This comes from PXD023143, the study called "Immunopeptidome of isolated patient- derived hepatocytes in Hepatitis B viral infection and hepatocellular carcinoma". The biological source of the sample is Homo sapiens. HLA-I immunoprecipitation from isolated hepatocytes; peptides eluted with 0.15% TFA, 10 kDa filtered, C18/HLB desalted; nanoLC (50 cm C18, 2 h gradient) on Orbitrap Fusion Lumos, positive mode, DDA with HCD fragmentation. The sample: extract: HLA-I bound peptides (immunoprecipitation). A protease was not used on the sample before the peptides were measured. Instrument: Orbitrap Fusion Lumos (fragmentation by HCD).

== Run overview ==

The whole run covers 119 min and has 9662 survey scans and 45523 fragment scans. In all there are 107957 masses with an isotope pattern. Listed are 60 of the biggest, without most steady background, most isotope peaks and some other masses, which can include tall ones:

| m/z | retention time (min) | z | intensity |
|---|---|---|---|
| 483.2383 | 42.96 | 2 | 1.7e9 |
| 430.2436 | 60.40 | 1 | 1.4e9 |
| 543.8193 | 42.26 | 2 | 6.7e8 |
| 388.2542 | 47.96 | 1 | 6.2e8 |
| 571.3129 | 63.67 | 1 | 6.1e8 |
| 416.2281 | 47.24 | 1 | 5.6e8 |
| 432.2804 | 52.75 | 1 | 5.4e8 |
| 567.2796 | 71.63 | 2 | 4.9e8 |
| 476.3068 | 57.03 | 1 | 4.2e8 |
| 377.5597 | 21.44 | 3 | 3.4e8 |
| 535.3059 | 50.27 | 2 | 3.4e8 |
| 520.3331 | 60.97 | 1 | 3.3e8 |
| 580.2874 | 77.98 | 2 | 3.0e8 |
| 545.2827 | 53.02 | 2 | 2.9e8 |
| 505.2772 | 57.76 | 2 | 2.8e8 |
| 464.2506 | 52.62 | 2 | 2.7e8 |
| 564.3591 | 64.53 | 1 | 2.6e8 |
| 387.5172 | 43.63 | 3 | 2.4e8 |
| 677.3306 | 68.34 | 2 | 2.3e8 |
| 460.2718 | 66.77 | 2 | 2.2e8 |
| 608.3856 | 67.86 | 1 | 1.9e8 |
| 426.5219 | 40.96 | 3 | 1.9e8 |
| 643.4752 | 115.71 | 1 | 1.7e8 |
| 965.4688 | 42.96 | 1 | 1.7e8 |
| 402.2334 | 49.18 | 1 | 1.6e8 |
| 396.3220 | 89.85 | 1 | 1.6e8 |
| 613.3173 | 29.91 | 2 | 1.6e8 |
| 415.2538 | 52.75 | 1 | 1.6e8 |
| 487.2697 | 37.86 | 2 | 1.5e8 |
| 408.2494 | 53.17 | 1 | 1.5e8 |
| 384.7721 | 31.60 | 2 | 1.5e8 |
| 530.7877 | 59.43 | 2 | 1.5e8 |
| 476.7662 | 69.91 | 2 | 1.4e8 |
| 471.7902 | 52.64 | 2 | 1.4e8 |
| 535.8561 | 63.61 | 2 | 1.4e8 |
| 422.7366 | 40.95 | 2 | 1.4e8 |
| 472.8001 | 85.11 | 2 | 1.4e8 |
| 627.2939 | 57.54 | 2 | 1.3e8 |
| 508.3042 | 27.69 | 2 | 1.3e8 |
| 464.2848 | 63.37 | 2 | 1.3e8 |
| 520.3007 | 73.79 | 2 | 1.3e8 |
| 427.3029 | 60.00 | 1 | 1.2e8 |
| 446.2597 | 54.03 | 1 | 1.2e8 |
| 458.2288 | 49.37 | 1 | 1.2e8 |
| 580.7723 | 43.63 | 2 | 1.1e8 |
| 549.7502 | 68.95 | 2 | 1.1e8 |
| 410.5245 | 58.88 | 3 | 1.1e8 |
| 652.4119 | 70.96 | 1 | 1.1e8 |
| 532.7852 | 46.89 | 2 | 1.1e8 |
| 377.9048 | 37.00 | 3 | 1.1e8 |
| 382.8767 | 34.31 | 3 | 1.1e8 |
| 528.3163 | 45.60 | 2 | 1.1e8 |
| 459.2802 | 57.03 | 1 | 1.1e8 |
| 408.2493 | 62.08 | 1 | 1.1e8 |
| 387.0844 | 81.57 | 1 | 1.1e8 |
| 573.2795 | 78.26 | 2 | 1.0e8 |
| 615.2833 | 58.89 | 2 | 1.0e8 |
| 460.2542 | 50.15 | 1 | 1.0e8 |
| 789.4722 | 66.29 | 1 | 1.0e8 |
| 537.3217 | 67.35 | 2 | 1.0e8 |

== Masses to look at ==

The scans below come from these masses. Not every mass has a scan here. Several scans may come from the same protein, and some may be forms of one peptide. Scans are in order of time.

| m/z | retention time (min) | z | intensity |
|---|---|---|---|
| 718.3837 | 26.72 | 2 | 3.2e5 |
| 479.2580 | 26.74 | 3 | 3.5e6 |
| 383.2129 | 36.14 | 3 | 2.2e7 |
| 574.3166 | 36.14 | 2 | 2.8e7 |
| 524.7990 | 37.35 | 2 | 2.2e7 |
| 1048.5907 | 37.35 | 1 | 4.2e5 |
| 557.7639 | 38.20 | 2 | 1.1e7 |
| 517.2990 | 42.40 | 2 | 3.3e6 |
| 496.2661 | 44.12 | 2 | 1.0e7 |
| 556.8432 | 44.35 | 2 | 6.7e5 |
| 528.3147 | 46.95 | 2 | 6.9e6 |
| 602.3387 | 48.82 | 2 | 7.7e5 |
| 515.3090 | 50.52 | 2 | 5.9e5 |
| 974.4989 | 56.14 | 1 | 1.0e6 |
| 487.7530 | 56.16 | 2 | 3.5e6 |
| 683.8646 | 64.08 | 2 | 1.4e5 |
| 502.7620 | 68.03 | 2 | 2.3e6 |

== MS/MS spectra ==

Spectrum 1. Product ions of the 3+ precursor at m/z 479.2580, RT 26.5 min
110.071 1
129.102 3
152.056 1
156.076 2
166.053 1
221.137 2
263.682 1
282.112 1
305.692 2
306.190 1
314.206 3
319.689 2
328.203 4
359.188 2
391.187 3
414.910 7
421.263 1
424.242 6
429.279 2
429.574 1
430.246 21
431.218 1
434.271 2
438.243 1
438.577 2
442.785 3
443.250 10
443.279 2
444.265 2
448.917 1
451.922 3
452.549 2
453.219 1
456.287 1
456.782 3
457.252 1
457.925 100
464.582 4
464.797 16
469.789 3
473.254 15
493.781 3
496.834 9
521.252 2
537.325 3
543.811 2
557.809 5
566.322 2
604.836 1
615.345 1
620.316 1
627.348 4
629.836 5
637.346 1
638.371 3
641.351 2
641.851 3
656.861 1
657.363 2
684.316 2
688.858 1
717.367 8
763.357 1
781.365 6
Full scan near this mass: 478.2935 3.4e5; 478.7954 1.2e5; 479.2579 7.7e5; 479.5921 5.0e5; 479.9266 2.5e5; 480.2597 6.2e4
Fragment assignments: y1 (166.053); b3 2+ (221.137); b5-NH3 2+ (319.689); b5 2+ (328.203); y6-CH4SO 2+ (359.188); y6 2+ (391.187); b3-NH3 (424.242); y4-CH4SO (457.252); precursor-CH4SO 3+ (457.925); precursor-H2O 3+ (473.254); b8 2+ (493.781); y4 (521.252); b4-NH3 (537.325); b9 2+ (557.809); y5-CH4SO (620.316); b10-NH3 2+ (627.348); b5-NH3 (638.371); y5 (684.316); y6-CH4SO (717.367); y6 (781.365)
Putative peptide: RRQLTPYAQRM[+15.9949]
Chance of being right: 0.99
Alternatives: none in contention

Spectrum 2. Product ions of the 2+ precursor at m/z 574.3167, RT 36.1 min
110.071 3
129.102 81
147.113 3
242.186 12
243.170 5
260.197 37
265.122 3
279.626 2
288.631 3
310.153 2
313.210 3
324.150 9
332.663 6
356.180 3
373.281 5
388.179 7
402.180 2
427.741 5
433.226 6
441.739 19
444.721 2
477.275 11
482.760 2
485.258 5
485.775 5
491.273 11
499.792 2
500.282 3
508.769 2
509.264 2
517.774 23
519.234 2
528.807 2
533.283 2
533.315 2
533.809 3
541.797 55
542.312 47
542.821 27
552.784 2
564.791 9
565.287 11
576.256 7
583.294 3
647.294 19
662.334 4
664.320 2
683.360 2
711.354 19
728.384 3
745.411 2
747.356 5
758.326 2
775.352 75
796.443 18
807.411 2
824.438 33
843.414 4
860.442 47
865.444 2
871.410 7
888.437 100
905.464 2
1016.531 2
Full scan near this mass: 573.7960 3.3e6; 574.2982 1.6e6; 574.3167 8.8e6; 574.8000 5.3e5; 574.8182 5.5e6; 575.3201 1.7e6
Fragment assignments: y2-H2O (242.186); y2-NH3 (243.170); y2 (260.197); b5-H2O 2+ (279.626); b5 2+ (288.631); b6 2+ (324.150); y3 (373.281); b7 2+ (388.179); b8 2+ (444.721); b9 2+ (508.769); b4 (519.234); b5 (576.256); b6-CH4SO (583.294); b6 (647.294); b7-CH4SO (711.354); a7 (747.356); b7-NH3 (758.326); b7 (775.352); b8-CH4SO (824.438); a8 (860.442); b8-NH3 (871.410); b8 (888.437); b9 (1016.531)
Putative peptide: RQM[+15.9949]SGAQIKI
Chance of being right: 0.99
Alternatives: none in contention

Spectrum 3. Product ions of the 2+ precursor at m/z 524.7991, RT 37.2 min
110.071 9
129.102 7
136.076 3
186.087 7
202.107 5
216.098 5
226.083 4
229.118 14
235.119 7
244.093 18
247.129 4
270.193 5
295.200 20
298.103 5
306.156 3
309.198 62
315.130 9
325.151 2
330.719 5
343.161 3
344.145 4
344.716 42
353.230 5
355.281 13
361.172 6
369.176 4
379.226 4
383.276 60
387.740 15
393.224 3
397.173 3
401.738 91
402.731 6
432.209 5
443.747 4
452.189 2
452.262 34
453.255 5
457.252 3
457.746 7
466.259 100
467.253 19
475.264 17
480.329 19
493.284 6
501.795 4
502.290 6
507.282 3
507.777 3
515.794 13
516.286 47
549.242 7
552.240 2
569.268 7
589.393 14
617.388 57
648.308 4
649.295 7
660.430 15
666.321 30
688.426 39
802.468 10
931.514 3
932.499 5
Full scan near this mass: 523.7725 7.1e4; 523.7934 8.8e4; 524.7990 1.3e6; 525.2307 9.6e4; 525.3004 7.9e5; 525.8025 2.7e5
Fragment assignments: H immonium (110.071); internal AN (186.087); internal NE-CO (216.098); internal NE-H2O (226.083); y2-H2O (229.118); internal PH (235.119); internal NE (244.093); y2 (247.129); b2 (270.193); internal PHA (306.156); b5 2+ (309.198); internal ANE (315.130); y6-NH3 2+ (325.151); y3-H2O (343.161); y3-NH3 (344.145); b6 2+ (344.716); a3 (355.281); y3 (361.172); b3 (383.276); b7-NH3 2+ (393.224); b7 2+ (401.738); y4 (432.209); internal HANE (452.189); b8-H2O 2+ (457.252); b8-NH3 2+ (457.746); b8 2+ (466.259); b4 (480.329); precursor-H2O 2+ (515.794); precursor-NH3 2+ (516.286); internal PHANE (549.242); y5-NH3 (552.240); y5 (569.268); a5 (589.393); b5 (617.388); y6-H2O (648.308); y6-NH3 (649.295); a6 (660.430); y6 (666.321); b6 (688.426); b7 (802.468); b8 (931.514)
Putative peptide: RLLPHANEV
Chance of being right: 0.99
Alternatives: none in contention

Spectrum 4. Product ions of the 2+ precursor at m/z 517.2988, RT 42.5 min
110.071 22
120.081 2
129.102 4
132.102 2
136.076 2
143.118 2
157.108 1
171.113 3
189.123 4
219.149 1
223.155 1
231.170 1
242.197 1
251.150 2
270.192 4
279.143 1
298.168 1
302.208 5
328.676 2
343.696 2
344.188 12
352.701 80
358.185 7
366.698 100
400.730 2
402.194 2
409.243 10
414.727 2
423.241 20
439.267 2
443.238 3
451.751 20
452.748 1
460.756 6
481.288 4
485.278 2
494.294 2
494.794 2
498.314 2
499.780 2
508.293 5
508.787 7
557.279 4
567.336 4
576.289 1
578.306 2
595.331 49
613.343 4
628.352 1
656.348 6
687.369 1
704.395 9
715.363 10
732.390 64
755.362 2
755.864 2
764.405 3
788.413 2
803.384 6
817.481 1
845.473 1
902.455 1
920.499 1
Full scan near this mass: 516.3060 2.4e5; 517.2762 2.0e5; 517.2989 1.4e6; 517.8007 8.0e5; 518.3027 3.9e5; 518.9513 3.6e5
Fragment assignments: H immonium (110.071); y1 (132.102); y2-H2O (171.113); y2 (189.123); internal HI-CO (223.155); a2 (242.197); internal HI (251.150); b2 (270.192); b5 2+ (298.168); y3 (302.208); b6-NH3 2+ (358.185); b6 2+ (366.698); b7-NH3 2+ (414.727); b7 2+ (423.241); y4 (439.267); b8-NH3 2+ (443.238); b8 2+ (451.751); b4 (481.288); precursor-H2O 2+ (508.293); precursor-NH3 2+ (508.787); a5 (567.336); internal PNNHI (576.289); b5-NH3 (578.306); b5 (595.331); a6 (704.395); b6-NH3 (715.363); b6 (732.390); y7 (764.405); a7 (817.481); b7 (845.473)
Putative peptide: RLPNNHIGI
Chance of being right: 0.99
Alternatives: none in contention

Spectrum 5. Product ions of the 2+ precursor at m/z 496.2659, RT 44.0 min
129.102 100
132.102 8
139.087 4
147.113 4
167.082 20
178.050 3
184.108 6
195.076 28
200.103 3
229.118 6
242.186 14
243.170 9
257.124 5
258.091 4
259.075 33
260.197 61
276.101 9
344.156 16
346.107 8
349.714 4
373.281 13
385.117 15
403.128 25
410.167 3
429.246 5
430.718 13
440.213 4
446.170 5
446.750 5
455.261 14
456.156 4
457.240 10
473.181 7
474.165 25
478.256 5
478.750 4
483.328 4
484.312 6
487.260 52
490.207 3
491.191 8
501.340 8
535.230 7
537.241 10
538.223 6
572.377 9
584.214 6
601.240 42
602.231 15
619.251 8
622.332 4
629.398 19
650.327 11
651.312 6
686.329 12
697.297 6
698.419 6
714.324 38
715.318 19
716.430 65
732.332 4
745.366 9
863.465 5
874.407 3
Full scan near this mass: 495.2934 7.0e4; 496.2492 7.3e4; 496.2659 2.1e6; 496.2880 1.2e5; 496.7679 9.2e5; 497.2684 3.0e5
Against scan 2, the neutral mass is about 156.10 Da lighter. Shared peaks include scan 2's y2 and y3. Moved by the same mass, divided by the ion's charge: scan 2's b6 to 491.191 (b5 here), b7 to 619.251 (b6 here), b8 to 732.332 (b7 here), b9 2+ to 430.718 (b8 2+ here).
Fragment assignments: y1 (132.102); internal AQ (200.103); y2-H2O (242.186); y2-NH3 (243.170); internal GAQ (257.124); b2-H2O (258.091); b2-NH3 (259.075); y2 (260.197); b2 (276.101); internal SGAQ (344.156); b3-NH3 (346.107); y7-H2O 2+ (349.714); y3 (373.281); b4-NH3 (403.128); b8 2+ (430.718); b5-H2O (473.181); b5-NH3 (474.165); y4-H2O (483.328); y4-NH3 (484.312); precursor-H2O 2+ (487.260); b5 (491.191); y4 (501.340); y5 (572.377); b6-H2O (601.240); b6 (619.251); y6 (629.398); y7-H2O (698.419); b7-H2O (714.324); y7 (716.430); b7 (732.332); y8 (863.465)
Putative peptide: QM[+15.9949]SGAQIKI
Chance of being right: 0.99
Alternatives: none in contention

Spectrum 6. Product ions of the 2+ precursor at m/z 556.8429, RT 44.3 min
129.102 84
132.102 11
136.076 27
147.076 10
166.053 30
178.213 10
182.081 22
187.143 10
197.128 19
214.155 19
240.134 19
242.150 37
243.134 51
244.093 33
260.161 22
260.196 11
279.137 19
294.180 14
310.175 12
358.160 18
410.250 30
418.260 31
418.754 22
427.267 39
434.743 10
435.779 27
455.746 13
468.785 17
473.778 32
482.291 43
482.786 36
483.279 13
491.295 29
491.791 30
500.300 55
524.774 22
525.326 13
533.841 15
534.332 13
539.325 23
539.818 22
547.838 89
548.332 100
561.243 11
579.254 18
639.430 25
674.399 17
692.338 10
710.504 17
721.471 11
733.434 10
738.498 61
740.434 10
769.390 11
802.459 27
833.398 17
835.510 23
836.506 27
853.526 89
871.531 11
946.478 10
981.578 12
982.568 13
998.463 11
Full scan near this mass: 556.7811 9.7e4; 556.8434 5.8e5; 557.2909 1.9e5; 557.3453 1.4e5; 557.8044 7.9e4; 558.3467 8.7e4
Fragment assignments: y1 (132.102); a2 (214.155); b2 (242.150); y2-NH3 (243.134); internal DQ (244.093); y2 (260.161); y3-NH3 (358.160); b7-H2O 2+ (418.260); b7-NH3 2+ (418.754); b7 2+ (427.267); b8-H2O 2+ (482.291); b8-NH3 2+ (482.786); b8 2+ (491.295); precursor-H2O 2+ (547.838); precursor-NH3 2+ (548.332); b5 (639.430); a6 (710.504); b6-NH3 (721.471); b6 (738.498); b7-H2O (835.510); b7-NH3 (836.506); b7 (853.526); y7 (871.531); b8 (981.578)
Putative peptide: QIRKIVDQI
Chance of being right: 0.98
Alternatives: none in contention

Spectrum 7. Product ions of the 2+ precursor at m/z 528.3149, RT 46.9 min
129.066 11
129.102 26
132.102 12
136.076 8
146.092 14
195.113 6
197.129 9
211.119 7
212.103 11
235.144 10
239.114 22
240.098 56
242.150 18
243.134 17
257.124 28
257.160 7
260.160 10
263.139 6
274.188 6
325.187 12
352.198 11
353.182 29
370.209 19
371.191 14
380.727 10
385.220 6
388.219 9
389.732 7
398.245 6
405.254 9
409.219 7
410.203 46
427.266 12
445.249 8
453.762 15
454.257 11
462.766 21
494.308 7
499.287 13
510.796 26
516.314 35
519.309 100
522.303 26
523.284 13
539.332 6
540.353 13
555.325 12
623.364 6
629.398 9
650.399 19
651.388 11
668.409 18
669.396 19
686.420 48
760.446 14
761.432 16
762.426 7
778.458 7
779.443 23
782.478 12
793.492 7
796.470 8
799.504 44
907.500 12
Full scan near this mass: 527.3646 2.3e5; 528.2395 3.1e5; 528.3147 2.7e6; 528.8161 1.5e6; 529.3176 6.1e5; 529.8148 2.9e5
Fragment assignments: y1 (132.102); b2-H2O (239.114); b2-NH3 (240.098); y2-H2O (242.150); y2-NH3 (243.134); b2 (257.124); internal KQ (257.160); y2 (260.160); b3-H2O (352.198); b3-NH3 (353.182); b3 (370.209); y3-NH3 (371.191); internal KQQ (385.220); y3 (388.219); b7-H2O 2+ (389.732); b4-H2O (409.219); b4-NH3 (410.203); internal GLKQ (427.266); b8-H2O 2+ (453.762); b8-NH3 2+ (454.257); b8 2+ (462.766); y4-NH3 (499.287); y4 (516.314); precursor-H2O 2+ (519.309); b5-H2O (522.303); b5-NH3 (523.284); y5 (629.398); b6-H2O (650.399); b6-NH3 (651.388); b6 (668.409); y6-NH3 (669.396); y6 (686.420); b7-H2O (778.458); b7-NH3 (779.443); y7-NH3 (782.478); b7 (796.470); y7 (799.504); b8-NH3 (907.500)
Putative peptide: QQLGLKQQI
Chance of being right: 0.99
Alternatives: none in contention

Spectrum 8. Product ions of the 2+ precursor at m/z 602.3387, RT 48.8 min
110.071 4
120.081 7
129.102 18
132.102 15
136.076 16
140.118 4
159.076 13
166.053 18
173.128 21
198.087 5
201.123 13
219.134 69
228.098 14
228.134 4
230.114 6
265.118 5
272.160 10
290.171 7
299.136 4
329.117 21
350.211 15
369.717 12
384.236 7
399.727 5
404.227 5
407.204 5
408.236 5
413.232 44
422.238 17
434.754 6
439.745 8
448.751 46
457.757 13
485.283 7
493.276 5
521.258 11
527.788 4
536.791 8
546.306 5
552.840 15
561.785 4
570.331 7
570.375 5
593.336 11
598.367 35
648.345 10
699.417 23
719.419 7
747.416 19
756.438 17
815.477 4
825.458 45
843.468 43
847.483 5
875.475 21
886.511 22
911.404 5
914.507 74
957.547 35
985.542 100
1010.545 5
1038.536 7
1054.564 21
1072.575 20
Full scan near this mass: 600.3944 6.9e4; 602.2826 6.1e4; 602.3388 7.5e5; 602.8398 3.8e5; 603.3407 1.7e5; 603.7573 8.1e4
Fragment assignments: y1 (132.102); internal TG (159.076); y2-H2O (201.123); y2 (219.134); internal QV (228.134); internal SAA (230.114); y3-H2O (272.160); y3 (290.171); b6 2+ (350.211); b7-H2O 2+ (369.717); b3 (384.236); b8-H2O 2+ (413.232); b8 2+ (422.238); b9-H2O 2+ (448.751); b9 2+ (457.757); b4 (485.283); b10 2+ (493.276); b11-H2O 2+ (527.788); b11 2+ (536.791); a5 (570.375); precursor-H2O 2+ (593.336); b5 (598.367); b6 (699.417); b7 (756.438); a8 (815.477); b8-H2O (825.458); b8 (843.468); a9 (886.511); b9 (914.507); a10 (957.547); b10 (985.542); b11-H2O (1054.564); b11 (1072.575)
Putative peptide: RQVTITGSAASI
Chance of being right: 0.99
Alternatives: none in contention
Looks chimeric with: QRSYLVQYM[+15.9949] [z=2] - y1 (166.053); y2 (329.117); b5 (648.345); b6 (747.416); b7 (875.475); b8 (1038.536)

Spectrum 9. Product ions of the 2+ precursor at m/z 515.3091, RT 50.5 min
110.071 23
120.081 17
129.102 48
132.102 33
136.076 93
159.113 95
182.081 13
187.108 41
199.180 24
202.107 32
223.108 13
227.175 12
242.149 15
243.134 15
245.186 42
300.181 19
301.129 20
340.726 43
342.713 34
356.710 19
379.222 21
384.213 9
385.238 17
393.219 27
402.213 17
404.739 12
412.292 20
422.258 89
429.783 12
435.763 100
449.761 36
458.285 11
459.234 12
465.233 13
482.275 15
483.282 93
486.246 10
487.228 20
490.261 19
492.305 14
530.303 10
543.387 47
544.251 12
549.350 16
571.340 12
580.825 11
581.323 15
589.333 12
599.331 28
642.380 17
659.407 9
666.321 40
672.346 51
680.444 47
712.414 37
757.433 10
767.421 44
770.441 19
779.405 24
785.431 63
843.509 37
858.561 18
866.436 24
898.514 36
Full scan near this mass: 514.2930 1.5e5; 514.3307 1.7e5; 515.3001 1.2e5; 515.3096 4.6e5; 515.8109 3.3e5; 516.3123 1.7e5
Fragment assignments: H immonium (110.071); y1 (132.102); Y immonium (136.076); a2 (159.113); b2 (187.108); y2-H2O (227.175); y2 (245.186); internal YH (301.129); y6 2+ (340.726); b7-H2O 2+ (384.213); b7 2+ (393.219); internal GKIL (412.292); y7 2+ (422.258); b8 2+ (449.761); a4 (459.234); internal YHGK (486.246); b4 (487.228); y5 (543.387); b5 (544.251); b6 (672.346); y6 (680.444); a7 (757.433); b7-H2O (767.421); b7 (785.431); y7 (843.509); b8 (898.514)
Putative peptide: SVYHGKILI
Chance of being right: 0.99
Alternatives: none in contention

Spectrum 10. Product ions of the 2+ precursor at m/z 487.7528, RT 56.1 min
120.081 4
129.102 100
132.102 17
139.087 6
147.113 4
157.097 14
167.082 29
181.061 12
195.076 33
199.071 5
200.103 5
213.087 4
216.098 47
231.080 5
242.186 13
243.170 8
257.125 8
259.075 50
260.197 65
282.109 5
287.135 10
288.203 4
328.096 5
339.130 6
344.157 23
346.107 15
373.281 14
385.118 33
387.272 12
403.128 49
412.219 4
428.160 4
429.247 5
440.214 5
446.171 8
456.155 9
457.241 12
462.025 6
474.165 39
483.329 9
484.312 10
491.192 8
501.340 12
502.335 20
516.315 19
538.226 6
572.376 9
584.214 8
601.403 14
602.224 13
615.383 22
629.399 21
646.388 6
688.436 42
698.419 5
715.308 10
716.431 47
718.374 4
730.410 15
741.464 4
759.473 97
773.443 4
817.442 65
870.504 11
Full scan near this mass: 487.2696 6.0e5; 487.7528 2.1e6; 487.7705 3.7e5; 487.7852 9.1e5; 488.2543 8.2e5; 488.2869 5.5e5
Against scan 5, the neutral mass is about 17.03 Da lighter. Shared peaks include scan 5's y1, y2, y3, y4, y5, y6 and y7. Shifted by that mass: that scan's b2 to 259.075, b5 to 474.165, b6 to 602.224, b7 to 715.308.
Fragment assignments: y1 (132.102); b2-CH4SO (195.076); a2 (231.080); y2-H2O (242.186); y2-NH3 (243.170); internal GAQ (257.125); b2 (259.075); y2 (260.197); b3-CH4SO (282.109); b3-H2O (328.096); b4-CH4SO (339.130); internal SGAQ (344.157); b3 (346.107); y3 (373.281); b4-H2O (385.118); b4 (403.128); a5 (446.171); b5-H2O (456.155); b5 (474.165); y4-H2O (483.329); y4-NH3 (484.312); y4 (501.340); b6-CH4SO (538.226); y5 (572.376); b6-H2O (584.214); b6 (602.224); y6 (629.399); y7-H2O (698.419); b7 (715.308); y7 (716.431)
Putative peptide: [-17.0265]-QM[+15.9949]SGAQIKI
Chance of being right: 0.99
Alternatives: none in contention
Looks chimeric with: SQASVTIRI [z=2] - b2 (216.098); b3 (287.135); y2 (288.203); y4 (502.335); y5 (601.403); y6 (688.436); y7 (759.473)

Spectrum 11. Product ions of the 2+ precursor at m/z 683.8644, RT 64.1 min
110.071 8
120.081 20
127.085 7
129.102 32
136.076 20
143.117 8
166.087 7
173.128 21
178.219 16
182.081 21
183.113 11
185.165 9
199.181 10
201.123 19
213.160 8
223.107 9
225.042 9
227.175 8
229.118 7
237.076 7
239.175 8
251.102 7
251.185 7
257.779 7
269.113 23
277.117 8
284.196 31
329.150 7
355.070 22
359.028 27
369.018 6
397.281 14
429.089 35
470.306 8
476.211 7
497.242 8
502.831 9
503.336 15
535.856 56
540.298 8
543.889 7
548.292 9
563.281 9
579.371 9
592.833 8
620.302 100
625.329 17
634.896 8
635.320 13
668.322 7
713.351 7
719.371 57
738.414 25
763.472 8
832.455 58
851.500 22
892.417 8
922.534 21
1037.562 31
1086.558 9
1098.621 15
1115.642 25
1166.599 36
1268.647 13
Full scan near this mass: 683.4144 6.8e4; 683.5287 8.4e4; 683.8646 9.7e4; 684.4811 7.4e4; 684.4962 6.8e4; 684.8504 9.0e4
Fragment assignments: Y immonium (136.076); a2 (173.128); y1 (182.081); b2-H2O (183.113); b2 (201.123); y2-H2O (251.102); y2 (269.113); internal IRTV (470.306); y5 (625.329); y6 (738.414); y7 (851.500); y8 (922.534); y9 (1037.562); b10 (1098.621); y10 (1166.599)
Putative peptide: VTEDALIRTVSY
Chance of being right: 0.99
Alternatives: none in contention

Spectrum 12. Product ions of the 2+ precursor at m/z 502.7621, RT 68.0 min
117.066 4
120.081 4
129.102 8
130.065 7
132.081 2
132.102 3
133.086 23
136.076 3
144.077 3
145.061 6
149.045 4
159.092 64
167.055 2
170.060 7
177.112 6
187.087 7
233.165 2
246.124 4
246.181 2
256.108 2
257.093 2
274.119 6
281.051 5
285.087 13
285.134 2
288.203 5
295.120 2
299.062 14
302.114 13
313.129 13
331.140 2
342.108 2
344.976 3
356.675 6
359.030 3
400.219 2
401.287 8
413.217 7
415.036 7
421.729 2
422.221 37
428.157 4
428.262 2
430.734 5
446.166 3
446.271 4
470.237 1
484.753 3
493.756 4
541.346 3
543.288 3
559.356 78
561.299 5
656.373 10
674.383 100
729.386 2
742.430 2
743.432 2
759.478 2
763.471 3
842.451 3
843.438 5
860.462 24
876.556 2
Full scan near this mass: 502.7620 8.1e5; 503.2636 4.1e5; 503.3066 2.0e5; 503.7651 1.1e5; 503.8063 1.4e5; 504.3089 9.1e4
Fragment assignments: a2 (117.066); y1 (132.102); b2 (145.061); W immonium (159.092); internal SW-CO (246.124); internal SW-H2O (256.108); internal SW (274.119); y2 (288.203); internal WD (302.114); b3-H2O (313.129); b3 (331.140); y3 (401.287); y7-H2O 2+ (421.729); y7-NH3 2+ (422.221); b4-H2O (428.157); internal GTLR (428.262); y7 2+ (430.734); b4 (446.166); precursor-H2O 2+ (493.756); y5-H2O (541.346); y5 (559.356); y6-H2O (656.373); y6 (674.383); y7-H2O (842.451); y7-NH3 (843.438); y7 (860.462)
Putative peptide: GSWDGTLRL
Chance of being right: 0.99
Alternatives: none in contention

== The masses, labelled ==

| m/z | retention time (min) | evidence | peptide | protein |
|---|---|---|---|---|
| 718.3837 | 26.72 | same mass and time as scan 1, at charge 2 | RRQLTPYAQRM[+15.9949] | APOA4 |
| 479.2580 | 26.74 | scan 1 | RRQLTPYAQRM[+15.9949] | APOA4 |
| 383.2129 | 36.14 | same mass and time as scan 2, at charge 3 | RQM[+15.9949]SGAQIKI | PCBP1 (or a close relative) |
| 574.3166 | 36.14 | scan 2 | RQM[+15.9949]SGAQIKI | PCBP1 (or a close relative) |
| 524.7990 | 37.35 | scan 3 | RLLPHANEV | APOA4 |
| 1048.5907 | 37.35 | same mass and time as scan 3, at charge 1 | RLLPHANEV | APOA4 |
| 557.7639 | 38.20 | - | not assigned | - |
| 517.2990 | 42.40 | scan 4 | RLPNNHIGI | FLNB |
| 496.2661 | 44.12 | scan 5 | QM[+15.9949]SGAQIKI | PCBP1 (or a close relative) |
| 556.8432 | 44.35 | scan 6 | QIRKIVDQI | DDX5 (or a close relative) |
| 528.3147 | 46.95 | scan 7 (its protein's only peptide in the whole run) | QQLGLKQQI | COPS7A (rests on one peptide) |
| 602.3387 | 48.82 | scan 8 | RQVTITGSAASI | PCBP1 (or a close relative) |
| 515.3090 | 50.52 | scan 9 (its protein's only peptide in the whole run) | SVYHGKILI | PON3 (rests on one peptide) |
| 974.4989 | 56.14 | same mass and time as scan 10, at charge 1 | [-17.0265]-QM[+15.9949]SGAQIKI | PCBP1 (or a close relative) |
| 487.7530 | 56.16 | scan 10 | [-17.0265]-QM[+15.9949]SGAQIKI | PCBP1 (or a close relative) |
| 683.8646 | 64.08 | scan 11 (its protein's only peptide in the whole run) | VTEDALIRTVSY | PDE12 (rests on one peptide) |
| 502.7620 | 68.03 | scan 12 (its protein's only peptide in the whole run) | GSWDGTLRL | RACK1 (rests on one peptide) |

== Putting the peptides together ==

- Scans 1 and 3: 2 peptides of Apolipoprotein A-IV (APOA4, P06727). These scans cover residues 112-120 and 154-164 of its 396 residues.
- Scans 2, 5, 8 and 10: 3 peptides of Poly(rC)-binding protein 1 (PCBP1, Q15365). These scans cover residues 306-315 and 325-336 of its 356 residues. Each could also come from a close relative.